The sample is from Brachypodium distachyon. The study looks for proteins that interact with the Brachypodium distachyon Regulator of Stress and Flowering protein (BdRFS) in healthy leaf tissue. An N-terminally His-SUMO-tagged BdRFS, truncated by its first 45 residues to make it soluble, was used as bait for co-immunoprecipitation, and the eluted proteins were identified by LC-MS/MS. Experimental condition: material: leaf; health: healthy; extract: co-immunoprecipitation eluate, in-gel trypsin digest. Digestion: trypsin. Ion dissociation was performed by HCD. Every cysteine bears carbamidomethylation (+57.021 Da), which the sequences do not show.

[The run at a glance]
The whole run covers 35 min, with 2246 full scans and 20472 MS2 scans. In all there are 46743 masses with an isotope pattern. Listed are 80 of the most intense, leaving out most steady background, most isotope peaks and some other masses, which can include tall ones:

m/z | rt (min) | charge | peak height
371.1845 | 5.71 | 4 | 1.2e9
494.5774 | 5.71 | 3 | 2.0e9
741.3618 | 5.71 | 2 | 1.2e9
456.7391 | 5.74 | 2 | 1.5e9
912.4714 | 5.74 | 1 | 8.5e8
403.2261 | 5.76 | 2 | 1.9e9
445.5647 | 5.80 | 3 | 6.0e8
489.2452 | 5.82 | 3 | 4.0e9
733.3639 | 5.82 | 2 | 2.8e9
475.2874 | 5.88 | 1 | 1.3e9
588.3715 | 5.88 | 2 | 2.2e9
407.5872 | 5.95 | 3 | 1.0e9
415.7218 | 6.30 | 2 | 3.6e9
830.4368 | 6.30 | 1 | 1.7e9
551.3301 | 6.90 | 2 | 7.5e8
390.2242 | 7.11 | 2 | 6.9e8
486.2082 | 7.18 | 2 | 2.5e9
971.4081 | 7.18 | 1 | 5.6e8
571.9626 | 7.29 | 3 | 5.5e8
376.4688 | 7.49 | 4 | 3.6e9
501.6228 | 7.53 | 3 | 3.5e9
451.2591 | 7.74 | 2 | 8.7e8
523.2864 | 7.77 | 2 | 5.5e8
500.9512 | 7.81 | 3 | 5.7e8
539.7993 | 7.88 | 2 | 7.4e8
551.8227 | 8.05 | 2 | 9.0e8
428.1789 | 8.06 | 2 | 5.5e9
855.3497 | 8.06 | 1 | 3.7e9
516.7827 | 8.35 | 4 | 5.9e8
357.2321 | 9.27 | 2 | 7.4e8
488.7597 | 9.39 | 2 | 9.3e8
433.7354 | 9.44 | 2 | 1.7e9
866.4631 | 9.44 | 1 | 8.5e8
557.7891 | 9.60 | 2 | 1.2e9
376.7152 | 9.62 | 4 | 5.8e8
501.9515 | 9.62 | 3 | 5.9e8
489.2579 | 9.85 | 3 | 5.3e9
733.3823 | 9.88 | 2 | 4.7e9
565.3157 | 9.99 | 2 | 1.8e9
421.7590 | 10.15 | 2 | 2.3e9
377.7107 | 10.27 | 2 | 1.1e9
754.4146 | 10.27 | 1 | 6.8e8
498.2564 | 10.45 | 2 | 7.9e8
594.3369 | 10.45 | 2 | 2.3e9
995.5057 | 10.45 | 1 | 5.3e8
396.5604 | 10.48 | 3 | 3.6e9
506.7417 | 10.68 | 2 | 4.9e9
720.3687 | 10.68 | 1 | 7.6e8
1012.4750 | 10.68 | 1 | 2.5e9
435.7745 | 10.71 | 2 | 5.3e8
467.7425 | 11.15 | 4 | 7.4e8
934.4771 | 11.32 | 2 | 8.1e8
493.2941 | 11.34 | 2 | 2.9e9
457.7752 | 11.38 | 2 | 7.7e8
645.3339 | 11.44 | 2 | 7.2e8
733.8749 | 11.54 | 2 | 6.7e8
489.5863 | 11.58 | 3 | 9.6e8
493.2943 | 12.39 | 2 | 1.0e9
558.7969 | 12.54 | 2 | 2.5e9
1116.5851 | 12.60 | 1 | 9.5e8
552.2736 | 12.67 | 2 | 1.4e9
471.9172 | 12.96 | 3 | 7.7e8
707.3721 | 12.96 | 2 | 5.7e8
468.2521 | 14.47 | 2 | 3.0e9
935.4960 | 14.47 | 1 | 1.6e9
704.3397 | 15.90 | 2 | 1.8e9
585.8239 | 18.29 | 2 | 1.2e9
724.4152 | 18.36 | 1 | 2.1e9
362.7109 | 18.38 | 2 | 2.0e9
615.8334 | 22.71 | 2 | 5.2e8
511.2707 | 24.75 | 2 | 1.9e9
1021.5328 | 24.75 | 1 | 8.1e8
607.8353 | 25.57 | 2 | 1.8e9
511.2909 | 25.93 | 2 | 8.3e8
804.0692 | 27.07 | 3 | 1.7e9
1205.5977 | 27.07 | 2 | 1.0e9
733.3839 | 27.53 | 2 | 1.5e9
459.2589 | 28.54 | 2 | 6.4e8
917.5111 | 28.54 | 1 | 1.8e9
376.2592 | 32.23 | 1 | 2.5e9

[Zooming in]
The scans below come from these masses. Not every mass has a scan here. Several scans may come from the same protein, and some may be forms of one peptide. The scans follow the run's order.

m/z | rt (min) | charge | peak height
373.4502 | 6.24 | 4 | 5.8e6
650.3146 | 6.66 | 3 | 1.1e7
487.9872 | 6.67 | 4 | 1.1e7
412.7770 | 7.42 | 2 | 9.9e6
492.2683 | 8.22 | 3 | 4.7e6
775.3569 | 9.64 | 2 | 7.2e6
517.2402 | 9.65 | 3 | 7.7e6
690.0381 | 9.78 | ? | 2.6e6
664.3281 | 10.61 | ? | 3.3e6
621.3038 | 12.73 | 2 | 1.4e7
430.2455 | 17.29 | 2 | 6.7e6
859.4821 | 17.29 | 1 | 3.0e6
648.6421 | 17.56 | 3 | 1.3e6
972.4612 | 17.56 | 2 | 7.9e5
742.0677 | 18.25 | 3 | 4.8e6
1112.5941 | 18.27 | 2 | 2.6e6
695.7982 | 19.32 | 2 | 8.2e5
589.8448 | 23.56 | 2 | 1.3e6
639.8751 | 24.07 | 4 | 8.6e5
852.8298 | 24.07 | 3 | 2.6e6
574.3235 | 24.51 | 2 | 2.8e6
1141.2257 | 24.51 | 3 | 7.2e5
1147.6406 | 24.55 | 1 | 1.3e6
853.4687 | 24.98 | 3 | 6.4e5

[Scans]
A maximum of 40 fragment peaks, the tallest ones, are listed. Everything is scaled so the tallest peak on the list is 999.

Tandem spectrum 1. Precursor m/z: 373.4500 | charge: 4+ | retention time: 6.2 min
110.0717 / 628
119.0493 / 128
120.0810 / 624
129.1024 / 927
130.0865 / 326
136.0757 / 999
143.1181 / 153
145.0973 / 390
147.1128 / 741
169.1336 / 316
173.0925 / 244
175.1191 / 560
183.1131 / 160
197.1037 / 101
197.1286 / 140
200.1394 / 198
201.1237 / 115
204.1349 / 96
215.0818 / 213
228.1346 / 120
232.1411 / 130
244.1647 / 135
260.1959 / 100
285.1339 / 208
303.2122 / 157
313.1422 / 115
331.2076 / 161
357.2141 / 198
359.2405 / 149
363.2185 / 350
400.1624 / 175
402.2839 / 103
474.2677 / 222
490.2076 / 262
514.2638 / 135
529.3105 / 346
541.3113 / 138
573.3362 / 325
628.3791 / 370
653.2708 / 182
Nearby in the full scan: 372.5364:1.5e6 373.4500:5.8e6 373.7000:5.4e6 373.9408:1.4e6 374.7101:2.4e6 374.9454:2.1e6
Candidate peptides:
1. GRM[+15.9949]EYLPVERPK (0.99)
Protein: Tyrosinase copper-binding domain-containing protein (LOC100822036, I1I0Y3)
Ion assignments: 129.10 [y1-H2O]; 130.09 [y1-NH3]; 136.08 [immonium Y]; 147.11 [y1]; 197.10 [b2-NH3]; 244.16 [y2]; 363.22 [y6++]; 490.21 [b4]; 529.31 [y4]; 628.38 [y5]; 653.27 [b5]

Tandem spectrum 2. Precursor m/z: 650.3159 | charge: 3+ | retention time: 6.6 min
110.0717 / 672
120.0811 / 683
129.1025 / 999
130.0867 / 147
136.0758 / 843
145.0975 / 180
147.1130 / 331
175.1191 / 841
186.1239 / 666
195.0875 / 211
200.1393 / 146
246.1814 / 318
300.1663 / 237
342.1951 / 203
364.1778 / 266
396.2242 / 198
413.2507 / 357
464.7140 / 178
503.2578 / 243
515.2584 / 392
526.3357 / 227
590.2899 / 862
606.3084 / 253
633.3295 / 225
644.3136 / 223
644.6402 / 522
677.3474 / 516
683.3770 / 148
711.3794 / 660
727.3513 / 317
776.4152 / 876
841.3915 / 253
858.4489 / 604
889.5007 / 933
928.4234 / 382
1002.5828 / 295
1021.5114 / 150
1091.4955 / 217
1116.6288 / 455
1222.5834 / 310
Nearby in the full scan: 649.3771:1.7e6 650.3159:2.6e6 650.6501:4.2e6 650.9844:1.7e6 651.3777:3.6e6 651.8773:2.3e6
Candidate peptides:
1. TAARDPVFYSNHSNVDR (0.99)
Protein: Tyrosinase copper-binding domain-containing protein (LOC100822036, I1I0Y3)
Ion assignments: 110.07 [immonium H]; 120.08 [immonium F]; 136.08 [immonium Y]; 145.10 [a2]; 175.12 [y1]; 364.18 [y6++]; 464.71 [y8++]; 503.26 [y4]; 515.26 [b5]; 590.29 [y5]; 644.31 [p-H2O+++]; 644.64 [p-NH3+++]; 711.38 [b7]; 727.35 [y6]; 841.39 [y7]; 858.45 [b8]; 928.42 [y8]; 1021.51 [b9]; 1091.50 [y9]; 1222.58 [b11]

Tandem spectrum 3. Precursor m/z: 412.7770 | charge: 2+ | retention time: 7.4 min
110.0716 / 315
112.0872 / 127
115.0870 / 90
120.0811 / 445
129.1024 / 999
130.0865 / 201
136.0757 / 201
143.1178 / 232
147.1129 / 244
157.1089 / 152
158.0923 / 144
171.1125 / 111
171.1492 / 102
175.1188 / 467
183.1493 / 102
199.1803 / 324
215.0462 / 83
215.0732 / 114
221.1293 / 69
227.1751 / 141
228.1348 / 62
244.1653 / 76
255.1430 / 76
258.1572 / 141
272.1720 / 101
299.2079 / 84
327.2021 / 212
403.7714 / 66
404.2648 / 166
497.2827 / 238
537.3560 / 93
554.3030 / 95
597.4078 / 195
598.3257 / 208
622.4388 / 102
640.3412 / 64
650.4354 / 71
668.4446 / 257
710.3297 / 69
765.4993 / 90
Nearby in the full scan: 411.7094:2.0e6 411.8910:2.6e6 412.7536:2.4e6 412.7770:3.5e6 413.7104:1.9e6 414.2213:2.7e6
Candidate peptides:
1. RPLLGLR (0.95)
Protein: phosphoenolpyruvate carboxylase (LOC100836533, A0A0Q3JKL5)
Ion assignments: 112.09 [immonium R-NH3]; 157.11 [y1-H2O]; 158.09 [y1-NH3]; 175.12 [y1]; 403.77 [p-H2O++]; 404.26 [p-NH3++]; 537.36 [b5]; 622.44 [a6]; 650.44 [b6]; 668.44 [y6]

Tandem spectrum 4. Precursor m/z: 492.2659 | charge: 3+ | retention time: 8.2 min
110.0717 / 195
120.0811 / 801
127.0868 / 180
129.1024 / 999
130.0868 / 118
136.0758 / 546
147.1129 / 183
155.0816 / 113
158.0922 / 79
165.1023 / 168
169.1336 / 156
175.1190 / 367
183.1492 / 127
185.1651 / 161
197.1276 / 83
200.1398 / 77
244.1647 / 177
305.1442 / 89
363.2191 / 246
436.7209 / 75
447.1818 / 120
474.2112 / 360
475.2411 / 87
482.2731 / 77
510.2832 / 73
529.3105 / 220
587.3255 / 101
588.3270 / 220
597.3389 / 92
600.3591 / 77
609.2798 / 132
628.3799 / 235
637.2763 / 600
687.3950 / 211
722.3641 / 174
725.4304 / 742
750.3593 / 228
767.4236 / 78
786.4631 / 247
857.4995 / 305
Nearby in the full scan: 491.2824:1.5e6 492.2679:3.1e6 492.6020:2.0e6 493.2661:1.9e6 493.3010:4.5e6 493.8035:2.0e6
Against scan 1, this peptide measures about 16.00 Da lighter. Recurring here: scan 1's y1, y2, y4, y5 and y6++. Moved by the same mass: scan 1's b4 to 474.21, b5 to 637.28.
Candidate peptides:
1. GRMEYLPVERPK (0.99)
Protein: Tyrosinase copper-binding domain-containing protein (LOC100822036, I1I0Y3)
Ion assignments: 129.10 [y1-H2O]; 130.09 [y1-NH3]; 136.08 [immonium Y]; 147.11 [y1]; 244.16 [y2]; 363.22 [y6++]; 474.21 [b4]; 482.27 [internal PVER]; 529.31 [y4]; 609.28 [a5]; 628.38 [y5]; 637.28 [b5]; 722.36 [a6]; 725.43 [y6]; 750.36 [b6]

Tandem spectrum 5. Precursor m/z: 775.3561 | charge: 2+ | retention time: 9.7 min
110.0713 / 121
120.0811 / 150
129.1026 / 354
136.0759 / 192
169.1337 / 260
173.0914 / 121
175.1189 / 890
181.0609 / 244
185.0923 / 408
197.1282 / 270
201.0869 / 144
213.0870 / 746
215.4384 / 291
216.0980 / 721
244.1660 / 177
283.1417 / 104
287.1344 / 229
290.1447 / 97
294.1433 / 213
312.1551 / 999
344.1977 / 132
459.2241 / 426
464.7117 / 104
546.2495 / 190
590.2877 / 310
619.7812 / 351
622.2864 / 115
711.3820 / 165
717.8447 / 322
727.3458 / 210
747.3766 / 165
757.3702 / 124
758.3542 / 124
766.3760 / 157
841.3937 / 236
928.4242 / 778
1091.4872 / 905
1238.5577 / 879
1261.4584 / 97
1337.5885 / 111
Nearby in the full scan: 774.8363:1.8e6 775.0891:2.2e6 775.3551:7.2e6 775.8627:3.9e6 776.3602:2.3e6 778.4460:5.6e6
Relative to scan 2, this peptide measures about 399.23 Da lighter. Recurring here: scan 2's y1, y5, y6, y7, y8, y8++ and y9. Moved by the same mass: that scan's b7 to 312.16 (b3 here), b8 to 459.22 (b4 here), b9 to 622.29 (b5 here).
Candidate peptides:
1. DPVFYSNHSNVDR (0.99)
Protein: Tyrosinase copper-binding domain-containing protein (LOC100822036, I1I0Y3)
Ion assignments: 110.07 [immonium H]; 120.08 [immonium F]; 136.08 [immonium Y]; 169.13 [internal PV-CO]; 175.12 [y1]; 185.09 [a2]; 197.13 [internal PV]; 213.09 [b2]; 290.14 [y2]; 294.14 [b3-H2O]; 312.16 [b3]; 344.20 [internal PVF]; 459.22 [b4]; 464.71 [y8++]; 546.25 [y9++]; 590.29 [y5]; 619.78 [y10++]; 622.29 [b5]; 717.84 [y12++]; 727.35 [y6]; 841.39 [y7]; 928.42 [y8]; 1091.49 [y9]; 1238.56 [y10]

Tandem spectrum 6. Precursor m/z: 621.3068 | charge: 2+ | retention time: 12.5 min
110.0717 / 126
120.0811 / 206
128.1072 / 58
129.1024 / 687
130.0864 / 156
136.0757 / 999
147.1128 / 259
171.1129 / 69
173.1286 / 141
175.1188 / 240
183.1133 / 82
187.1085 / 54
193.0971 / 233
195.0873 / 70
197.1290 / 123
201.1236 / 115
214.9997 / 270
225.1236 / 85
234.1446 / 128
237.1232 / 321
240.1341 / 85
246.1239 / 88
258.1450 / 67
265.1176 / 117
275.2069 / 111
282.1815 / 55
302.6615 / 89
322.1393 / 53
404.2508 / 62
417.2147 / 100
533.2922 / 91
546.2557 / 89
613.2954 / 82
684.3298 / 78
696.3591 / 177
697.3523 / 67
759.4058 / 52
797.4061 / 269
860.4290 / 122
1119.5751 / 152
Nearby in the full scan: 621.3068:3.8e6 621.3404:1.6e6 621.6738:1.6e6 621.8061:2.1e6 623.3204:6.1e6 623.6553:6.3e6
Candidate peptides:
1. [-17.0265]-QLGYTYEEKK (0.99)
Protein: Tyrosinase copper-binding domain-containing protein (LOC100822036, I1I0Y3)
Ion assignments: 129.10 [y1-H2O]; 130.09 [y1-NH3]; 136.08 [immonium Y]; 147.11 [y1]; 197.13 [a2]; 225.12 [b2]; 265.12 [b3-NH3]; 275.21 [y2]; 322.14 [internal GYT]; 404.25 [y3]; 533.29 [y4]; 546.26 [b5]; 696.36 [y5]; 797.41 [y6]

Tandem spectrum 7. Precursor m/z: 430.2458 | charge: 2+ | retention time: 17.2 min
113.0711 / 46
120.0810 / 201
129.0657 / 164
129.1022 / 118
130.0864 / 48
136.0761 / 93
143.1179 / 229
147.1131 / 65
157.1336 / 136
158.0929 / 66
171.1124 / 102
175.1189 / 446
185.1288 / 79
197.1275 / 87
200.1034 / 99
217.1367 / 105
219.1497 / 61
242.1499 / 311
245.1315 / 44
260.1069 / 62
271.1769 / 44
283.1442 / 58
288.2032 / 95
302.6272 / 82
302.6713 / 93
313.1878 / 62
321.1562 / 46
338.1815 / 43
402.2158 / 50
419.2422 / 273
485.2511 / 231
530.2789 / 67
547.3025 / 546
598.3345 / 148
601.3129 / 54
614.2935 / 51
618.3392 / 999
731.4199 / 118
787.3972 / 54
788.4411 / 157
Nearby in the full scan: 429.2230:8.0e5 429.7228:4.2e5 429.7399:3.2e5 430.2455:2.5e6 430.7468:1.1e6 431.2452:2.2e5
Candidate peptides:
1. AGLAQMLR (0.99)
Protein: PdxS/SNZ N-terminal domain-containing protein (LOC100842713, I1H4K1)
Ion assignments: 129.07 [b2]; 143.12 [internal GL-CO]; 157.13 [internal LA-CO]; 158.09 [y1-NH3]; 171.11 [internal GL]; 175.12 [y1]; 185.13 [internal LA]; 200.10 [internal AQ]; 217.14 [internal ML-CO]; 242.15 [b3]; 245.13 [internal ML]; 260.11 [internal QM]; 271.18 [y2-NH3]; 288.20 [y2]; 313.19 [b4]; 402.22 [y3-NH3]; 419.24 [y3]; 530.28 [y4-NH3]; 547.30 [y4]; 601.31 [y5-NH3]; 618.34 [y5]; 731.42 [y6]; 788.44 [y7]

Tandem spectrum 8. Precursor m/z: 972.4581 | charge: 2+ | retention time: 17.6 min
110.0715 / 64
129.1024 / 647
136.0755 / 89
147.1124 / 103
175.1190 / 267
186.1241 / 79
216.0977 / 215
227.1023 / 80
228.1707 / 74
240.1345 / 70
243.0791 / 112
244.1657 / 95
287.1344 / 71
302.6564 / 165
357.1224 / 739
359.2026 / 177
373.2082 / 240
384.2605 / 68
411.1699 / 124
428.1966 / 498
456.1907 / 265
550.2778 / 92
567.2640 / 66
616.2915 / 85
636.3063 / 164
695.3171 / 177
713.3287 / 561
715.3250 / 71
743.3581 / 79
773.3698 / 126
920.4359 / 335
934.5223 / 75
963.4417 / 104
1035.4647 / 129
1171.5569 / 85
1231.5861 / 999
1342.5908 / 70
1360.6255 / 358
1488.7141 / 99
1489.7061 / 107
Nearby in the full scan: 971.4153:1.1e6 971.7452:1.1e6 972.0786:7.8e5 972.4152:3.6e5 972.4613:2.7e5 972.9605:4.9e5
Candidate peptides:
1. [-17.0265]-QMNVKEPVDFHGGYPSR (0.99)
Protein: Tyrosinase copper-binding domain-containing protein (LOC100822036, I1I0Y3)
Ion assignments: 110.07 [immonium H]; 136.08 [immonium Y]; 175.12 [y1]; 227.10 [internal EP]; 228.17 [internal VK]; 243.08 [b2]; 357.12 [b3]; 359.20 [y3]; 428.20 [a4]; 456.19 [b4]; 567.26 [b5-NH3]; 616.29 [y11++]; 636.31 [y6]; 695.32 [b6-H2O]; 713.33 [b6]; 773.37 [y7]; 920.44 [y8]; 963.44 [p-H2O++]; 1035.46 [y9]; 1231.59 [y11]; 1360.63 [y12]; 1488.71 [y13]; 1489.71 [y13 13C]

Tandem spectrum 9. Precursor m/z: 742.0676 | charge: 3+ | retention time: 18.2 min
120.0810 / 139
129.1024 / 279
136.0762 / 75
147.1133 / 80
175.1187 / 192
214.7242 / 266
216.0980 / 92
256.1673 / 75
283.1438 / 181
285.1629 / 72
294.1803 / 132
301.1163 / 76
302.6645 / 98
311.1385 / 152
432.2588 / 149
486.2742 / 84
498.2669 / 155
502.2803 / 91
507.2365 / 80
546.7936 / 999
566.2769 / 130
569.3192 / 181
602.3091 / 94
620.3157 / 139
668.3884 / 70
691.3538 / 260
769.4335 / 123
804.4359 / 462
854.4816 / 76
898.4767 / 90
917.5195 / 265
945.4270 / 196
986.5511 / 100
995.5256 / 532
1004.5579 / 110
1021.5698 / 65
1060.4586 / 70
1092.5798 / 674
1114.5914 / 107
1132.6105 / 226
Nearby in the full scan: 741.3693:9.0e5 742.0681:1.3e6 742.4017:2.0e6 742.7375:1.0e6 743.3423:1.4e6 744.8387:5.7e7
Candidate peptides:
1. GGGPTHLAILSQPPETVHGSLR (0.99)
Protein: phosphoenolpyruvate carboxylase (LOC100836533, A0A0Q3JKL5)
Ion assignments: 175.12 [y1]; 216.10 [internal SQ]; 285.16 [y5++]; 432.26 [y4]; 498.27 [y9++]; 507.24 [b6]; 546.79 [y10++]; 569.32 [y5]; 602.31 [b7-H2O]; 620.32 [b7]; 668.39 [y6]; 691.35 [b8]; 769.43 [y7]; 804.44 [b9]; 898.48 [y8]; 917.52 [b10]; 986.55 [b11-H2O]; 995.53 [y9]; 1004.56 [b11]; 1092.58 [y10]; 1114.59 [b12-H2O]; 1132.61 [b12]

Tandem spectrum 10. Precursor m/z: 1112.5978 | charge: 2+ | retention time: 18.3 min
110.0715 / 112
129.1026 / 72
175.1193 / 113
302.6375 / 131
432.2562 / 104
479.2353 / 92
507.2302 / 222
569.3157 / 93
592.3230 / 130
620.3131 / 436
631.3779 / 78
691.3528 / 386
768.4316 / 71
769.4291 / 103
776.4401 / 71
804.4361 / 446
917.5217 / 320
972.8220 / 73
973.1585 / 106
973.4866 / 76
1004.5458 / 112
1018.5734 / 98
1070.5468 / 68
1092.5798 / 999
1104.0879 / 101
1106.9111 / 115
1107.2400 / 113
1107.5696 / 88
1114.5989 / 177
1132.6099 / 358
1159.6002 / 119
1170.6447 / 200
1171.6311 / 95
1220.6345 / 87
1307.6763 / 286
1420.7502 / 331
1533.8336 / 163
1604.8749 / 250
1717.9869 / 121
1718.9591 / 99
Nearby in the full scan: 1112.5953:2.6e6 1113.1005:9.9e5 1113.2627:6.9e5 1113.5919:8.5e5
The same neutral mass as scan 9, at another charge and at about the same time. The peaks in common include that scan's b10, b11, b12, y1, y4, y5, y7 and y10.
Candidate peptides:
1. GGGPTHLAILSQPPETVHGSLR (0.99)
Protein: phosphoenolpyruvate carboxylase (LOC100836533, A0A0Q3JKL5)
Ion assignments: 110.07 [immonium H]; 175.12 [y1]; 432.26 [y4]; 479.24 [a6]; 507.23 [b6]; 569.32 [y5]; 592.32 [a7]; 620.31 [b7]; 691.35 [b8]; 769.43 [y7]; 776.44 [a9]; 804.44 [b9]; 917.52 [b10]; 1004.55 [b11]; 1092.58 [y10]; 1104.09 [p-NH3++]; 1114.60 [b12-H2O]; 1132.61 [b12]; 1220.63 [y11]; 1307.68 [y12]; 1420.75 [y13]; 1533.83 [y14]; 1604.87 [y15]

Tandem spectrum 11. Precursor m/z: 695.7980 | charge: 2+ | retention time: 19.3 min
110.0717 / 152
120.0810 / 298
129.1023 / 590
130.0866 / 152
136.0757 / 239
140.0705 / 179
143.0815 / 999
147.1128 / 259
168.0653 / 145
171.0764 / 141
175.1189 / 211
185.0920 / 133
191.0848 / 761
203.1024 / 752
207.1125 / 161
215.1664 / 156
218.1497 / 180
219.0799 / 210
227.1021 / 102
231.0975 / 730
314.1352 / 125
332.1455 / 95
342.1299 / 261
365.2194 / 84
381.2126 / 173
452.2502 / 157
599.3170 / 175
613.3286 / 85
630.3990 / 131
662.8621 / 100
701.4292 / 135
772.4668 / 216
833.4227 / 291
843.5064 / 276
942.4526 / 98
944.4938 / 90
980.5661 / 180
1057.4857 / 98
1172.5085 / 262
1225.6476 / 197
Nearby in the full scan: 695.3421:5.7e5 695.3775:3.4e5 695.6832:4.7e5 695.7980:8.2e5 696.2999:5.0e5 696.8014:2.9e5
Candidate peptides:
1. SMDDDEVFAYAK (0.99)
Protein: a variant or close relative of PdxS/SNZ N-terminal domain-containing protein (LOC100842713, I1H4K1)
Ion assignments: 120.08 [immonium F]; 129.10 [y1-H2O]; 130.09 [y1-NH3]; 136.08 [immonium Y]; 147.11 [y1]; 191.08 [a2]; 218.15 [y2]; 219.08 [b2]; 381.21 [y3]; 452.25 [y4]; 599.32 [y5]; 942.45 [y8]; 1057.49 [y9]; 1172.51 [y10]
Looks chimeric with: TETSPEDVGGMHAAAGILTAR, 3+, precursor 695.34. Ions: 175.12 [y1]; 231.10 [b2]; 332.15 [b3]; 701.43 [y7]; 772.47 [y8]; 843.51 [y9]; 980.57 [y10]; 1225.65 [y13]

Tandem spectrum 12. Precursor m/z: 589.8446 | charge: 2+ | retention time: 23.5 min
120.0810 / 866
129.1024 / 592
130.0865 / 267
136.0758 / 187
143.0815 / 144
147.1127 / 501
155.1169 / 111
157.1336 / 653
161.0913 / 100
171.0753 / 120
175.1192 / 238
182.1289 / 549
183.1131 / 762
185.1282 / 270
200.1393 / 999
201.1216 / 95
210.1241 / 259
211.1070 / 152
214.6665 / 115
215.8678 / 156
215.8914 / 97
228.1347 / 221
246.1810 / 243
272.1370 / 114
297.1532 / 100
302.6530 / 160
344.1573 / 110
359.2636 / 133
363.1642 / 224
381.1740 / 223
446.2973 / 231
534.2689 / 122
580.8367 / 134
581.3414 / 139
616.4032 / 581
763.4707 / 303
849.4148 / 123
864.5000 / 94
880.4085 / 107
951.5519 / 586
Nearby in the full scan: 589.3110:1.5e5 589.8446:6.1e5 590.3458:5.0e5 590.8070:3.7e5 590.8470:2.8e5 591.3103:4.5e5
Candidate peptides:
1. QVSTFGLSLVK (0.99)
Protein: phosphoenolpyruvate carboxylase (LOC100836533, A0A0Q3JKL5)
Ion assignments: 120.08 [immonium F]; 129.10 [y1-H2O]; 130.09 [y1-NH3]; 147.11 [y1]; 183.11 [internal LS-H2O]; 200.14 [a2]; 201.12 [internal LS]; 210.12 [b2-H2O]; 211.11 [b2-NH3]; 228.13 [b2]; 246.18 [y2]; 297.15 [b3-H2O]; 359.26 [y3]; 446.30 [y4]; 580.84 [p-H2O++]; 581.34 [p-H2O++ 13C]; 616.40 [y6]; 763.47 [y7]; 951.55 [y9]

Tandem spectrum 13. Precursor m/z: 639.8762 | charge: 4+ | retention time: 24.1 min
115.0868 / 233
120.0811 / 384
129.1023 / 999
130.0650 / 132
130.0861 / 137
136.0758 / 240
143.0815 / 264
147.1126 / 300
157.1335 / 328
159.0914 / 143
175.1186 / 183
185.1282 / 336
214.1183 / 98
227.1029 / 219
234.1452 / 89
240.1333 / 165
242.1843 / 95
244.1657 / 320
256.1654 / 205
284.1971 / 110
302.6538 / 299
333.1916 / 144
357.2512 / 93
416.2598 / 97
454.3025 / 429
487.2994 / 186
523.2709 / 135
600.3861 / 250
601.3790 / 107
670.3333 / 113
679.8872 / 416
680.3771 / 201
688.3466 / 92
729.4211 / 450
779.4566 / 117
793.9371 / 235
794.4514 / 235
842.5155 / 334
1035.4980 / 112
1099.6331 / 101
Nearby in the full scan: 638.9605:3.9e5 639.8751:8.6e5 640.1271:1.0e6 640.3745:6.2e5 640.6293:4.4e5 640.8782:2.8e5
Candidate peptides:
1. VRRPAHLLSAQEVEKLELALQR (0.90)
Protein: Tyrosinase copper-binding domain-containing protein (LOC100822036, I1I0Y3)
Ion assignments: 120.08 [b2-NH3++]; 175.12 [y1]; 416.26 [y3]; 487.30 [y4]; 600.39 [y5]; 679.89 [b12++]; 729.42 [y6]; 793.94 [b14++]; 842.52 [y7]; 1099.63 [y9]

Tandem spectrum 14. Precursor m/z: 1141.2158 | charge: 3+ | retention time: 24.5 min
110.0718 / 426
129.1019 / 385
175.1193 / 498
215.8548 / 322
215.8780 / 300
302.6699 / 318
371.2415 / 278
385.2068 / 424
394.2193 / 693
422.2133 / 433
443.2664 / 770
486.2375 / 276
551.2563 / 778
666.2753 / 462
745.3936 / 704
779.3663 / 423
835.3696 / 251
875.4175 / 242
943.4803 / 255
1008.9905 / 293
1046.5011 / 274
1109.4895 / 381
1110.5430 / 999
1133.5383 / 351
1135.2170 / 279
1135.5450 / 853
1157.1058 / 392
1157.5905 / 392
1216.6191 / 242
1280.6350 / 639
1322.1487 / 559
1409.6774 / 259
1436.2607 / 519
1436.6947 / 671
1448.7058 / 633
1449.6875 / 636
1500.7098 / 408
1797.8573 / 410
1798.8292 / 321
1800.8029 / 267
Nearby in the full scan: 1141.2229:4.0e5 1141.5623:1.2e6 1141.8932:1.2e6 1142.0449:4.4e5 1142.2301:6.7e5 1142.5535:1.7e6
Candidate peptides:
1. LGNHEDLTNDQWLNTNFVFYDETKRPVR (0.90)
Protein: Tyrosinase copper-binding domain-containing protein (LOC100822036, I1I0Y3)
Ion assignments: 110.07 [immonium H]; 175.12 [y1]; 371.24 [y3]; 394.22 [a4]; 422.21 [b4]; 443.27 [y7++]; 551.26 [b5]; 666.28 [b6]; 779.37 [b7]; 943.48 [y15++]; 1046.50 [y25+++]; 1109.49 [b10]; 1135.22 [p-H2O+++]; 1135.55 [p-NH3+++]; 1157.11 [y18++]; 1322.15 [y21++]; 1500.71 [y24++]

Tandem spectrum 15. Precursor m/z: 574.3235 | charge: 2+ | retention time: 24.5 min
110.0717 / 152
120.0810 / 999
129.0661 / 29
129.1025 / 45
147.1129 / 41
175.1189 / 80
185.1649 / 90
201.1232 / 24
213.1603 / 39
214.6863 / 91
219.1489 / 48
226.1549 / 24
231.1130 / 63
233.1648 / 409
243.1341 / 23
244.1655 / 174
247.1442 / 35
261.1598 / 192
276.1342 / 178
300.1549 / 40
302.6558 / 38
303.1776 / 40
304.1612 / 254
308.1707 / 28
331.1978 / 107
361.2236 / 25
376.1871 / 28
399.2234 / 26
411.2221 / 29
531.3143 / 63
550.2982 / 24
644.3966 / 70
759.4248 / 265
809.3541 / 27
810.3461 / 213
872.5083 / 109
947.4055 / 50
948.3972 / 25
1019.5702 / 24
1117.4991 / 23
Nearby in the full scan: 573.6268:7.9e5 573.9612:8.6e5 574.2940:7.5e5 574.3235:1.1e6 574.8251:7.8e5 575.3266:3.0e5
Candidate peptides:
1. GAFIDLSLSPK (0.99)
Protein: Tyrosinase copper-binding domain-containing protein (LOC100822036, I1I0Y3)
Ion assignments: 120.08 [immonium F]; 129.07 [b2]; 129.10 [y1-H2O]; 147.11 [y1]; 201.12 [internal LS]; 226.15 [y2-H2O]; 233.16 [internal FI-CO]; 244.17 [y2]; 261.16 [internal FI]; 276.13 [b3]; 331.20 [y3]; 376.19 [internal FID]; 531.31 [y5]; 644.40 [y6]; 759.42 [y7]; 872.51 [y8]; 1019.57 [y9]

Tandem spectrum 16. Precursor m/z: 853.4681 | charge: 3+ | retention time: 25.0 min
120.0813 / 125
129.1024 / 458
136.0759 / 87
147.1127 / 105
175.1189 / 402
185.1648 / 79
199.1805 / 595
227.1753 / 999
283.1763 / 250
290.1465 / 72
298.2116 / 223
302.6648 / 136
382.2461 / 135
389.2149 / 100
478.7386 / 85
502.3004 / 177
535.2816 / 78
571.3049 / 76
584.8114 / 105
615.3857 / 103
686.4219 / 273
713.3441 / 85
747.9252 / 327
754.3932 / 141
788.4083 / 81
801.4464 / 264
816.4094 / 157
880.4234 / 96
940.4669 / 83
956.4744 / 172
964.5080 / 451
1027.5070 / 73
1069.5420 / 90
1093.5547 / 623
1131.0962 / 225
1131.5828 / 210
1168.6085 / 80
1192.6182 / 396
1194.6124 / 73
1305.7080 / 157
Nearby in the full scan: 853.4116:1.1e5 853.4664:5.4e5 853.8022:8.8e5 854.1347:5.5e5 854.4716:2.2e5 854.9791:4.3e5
Candidate peptides:
1. LLAPGKVSEDDKLVEYDALLVDR (0.99)
Protein: phosphoenolpyruvate carboxylase (LOC100836533, A0A0Q3JKL5)
Ion assignments: 136.08 [immonium Y]; 175.12 [y1]; 199.18 [a2]; 227.18 [b2]; 283.18 [internal PGK]; 290.15 [y2]; 298.21 [b3]; 382.25 [internal PGKV]; 389.21 [y3]; 502.30 [y4]; 615.39 [y5]; 686.42 [y6]; 754.39 [y20+++]; 801.45 [y7]; 940.47 [y16++]; 964.51 [y8]; 1093.55 [y9]; 1131.10 [y20++]; 1192.62 [y10]; 1305.71 [y11]

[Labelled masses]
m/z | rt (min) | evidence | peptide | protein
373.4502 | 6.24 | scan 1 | GRM[+15.9949]EYLPVERPK | Tyrosinase copper-binding domain-containing protein (I1I0Y3)
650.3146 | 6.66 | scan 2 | TAARDPVFYSNHSNVDR | Tyrosinase copper-binding domain-containing protein (I1I0Y3)
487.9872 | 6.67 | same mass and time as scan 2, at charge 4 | TAARDPVFYSNHSNVDR | Tyrosinase copper-binding domain-containing protein (I1I0Y3)
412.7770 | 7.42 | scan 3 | RPLLGLR | phosphoenolpyruvate carboxylase (A0A0Q3JKL5)
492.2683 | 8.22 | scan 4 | GRMEYLPVERPK | Tyrosinase copper-binding domain-containing protein (I1I0Y3)
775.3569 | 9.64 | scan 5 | DPVFYSNHSNVDR | Tyrosinase copper-binding domain-containing protein (I1I0Y3)
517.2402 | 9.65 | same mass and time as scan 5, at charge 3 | DPVFYSNHSNVDR | Tyrosinase copper-binding domain-containing protein (I1I0Y3)
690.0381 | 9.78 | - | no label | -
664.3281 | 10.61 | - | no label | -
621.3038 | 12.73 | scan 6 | [-17.0265]-QLGYTYEEKK | Tyrosinase copper-binding domain-containing protein (I1I0Y3)
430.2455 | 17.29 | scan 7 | AGLAQMLR | PdxS/SNZ N-terminal domain-containing protein (I1H4K1)
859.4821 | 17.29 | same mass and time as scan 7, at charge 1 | AGLAQMLR | PdxS/SNZ N-terminal domain-containing protein (I1H4K1)
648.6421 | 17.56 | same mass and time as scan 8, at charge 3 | [-17.0265]-QMNVKEPVDFHGGYPSR | Tyrosinase copper-binding domain-containing protein (I1I0Y3)
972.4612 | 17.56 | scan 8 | [-17.0265]-QMNVKEPVDFHGGYPSR | Tyrosinase copper-binding domain-containing protein (I1I0Y3)
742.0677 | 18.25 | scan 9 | GGGPTHLAILSQPPETVHGSLR | phosphoenolpyruvate carboxylase (A0A0Q3JKL5)
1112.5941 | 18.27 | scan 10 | GGGPTHLAILSQPPETVHGSLR | phosphoenolpyruvate carboxylase (A0A0Q3JKL5)
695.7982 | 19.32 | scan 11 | SMDDDEVFAYAK | a variant or close relative of PdxS/SNZ N-terminal domain-containing protein (I1H4K1)
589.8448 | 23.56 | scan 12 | QVSTFGLSLVK | phosphoenolpyruvate carboxylase (A0A0Q3JKL5)
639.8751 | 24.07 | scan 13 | VRRPAHLLSAQEVEKLELALQR | Tyrosinase copper-binding domain-containing protein (I1I0Y3)
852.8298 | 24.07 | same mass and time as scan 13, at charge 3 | VRRPAHLLSAQEVEKLELALQR | Tyrosinase copper-binding domain-containing protein (I1I0Y3)
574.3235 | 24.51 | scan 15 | GAFIDLSLSPK | Tyrosinase copper-binding domain-containing protein (I1I0Y3)
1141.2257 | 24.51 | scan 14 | LGNHEDLTNDQWLNTNFVFYDETKRPVR | Tyrosinase copper-binding domain-containing protein (I1I0Y3)
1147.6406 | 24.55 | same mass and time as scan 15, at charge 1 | GAFIDLSLSPK | Tyrosinase copper-binding domain-containing protein (I1I0Y3)
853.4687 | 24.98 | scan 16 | LLAPGKVSEDDKLVEYDALLVDR | phosphoenolpyruvate carboxylase (A0A0Q3JKL5)

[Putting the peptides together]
- Scans 1, 2, 4, 5, 6, 8, 13, 14 and 15: 8 peptides of Tyrosinase copper-binding domain-containing protein (LOC100822036, I1I0Y3). These scans cover residues 133-154, 266-276, 302-318, 348-364, 373-400, 412-421 and 457-468 of its 579 residues.
- Scans 3, 9, 10, 12 and 16: 4 peptides of phosphoenolpyruvate carboxylase (LOC100836533, A0A0Q3JKL5). These scans cover residues 21-43, 471-481, 527-533 and 680-701 of its 1004 residues.
- Scans 7 and 11: 2 peptides of PdxS/SNZ N-terminal domain-containing protein (LOC100842713, I1H4K1) or of its close relatives.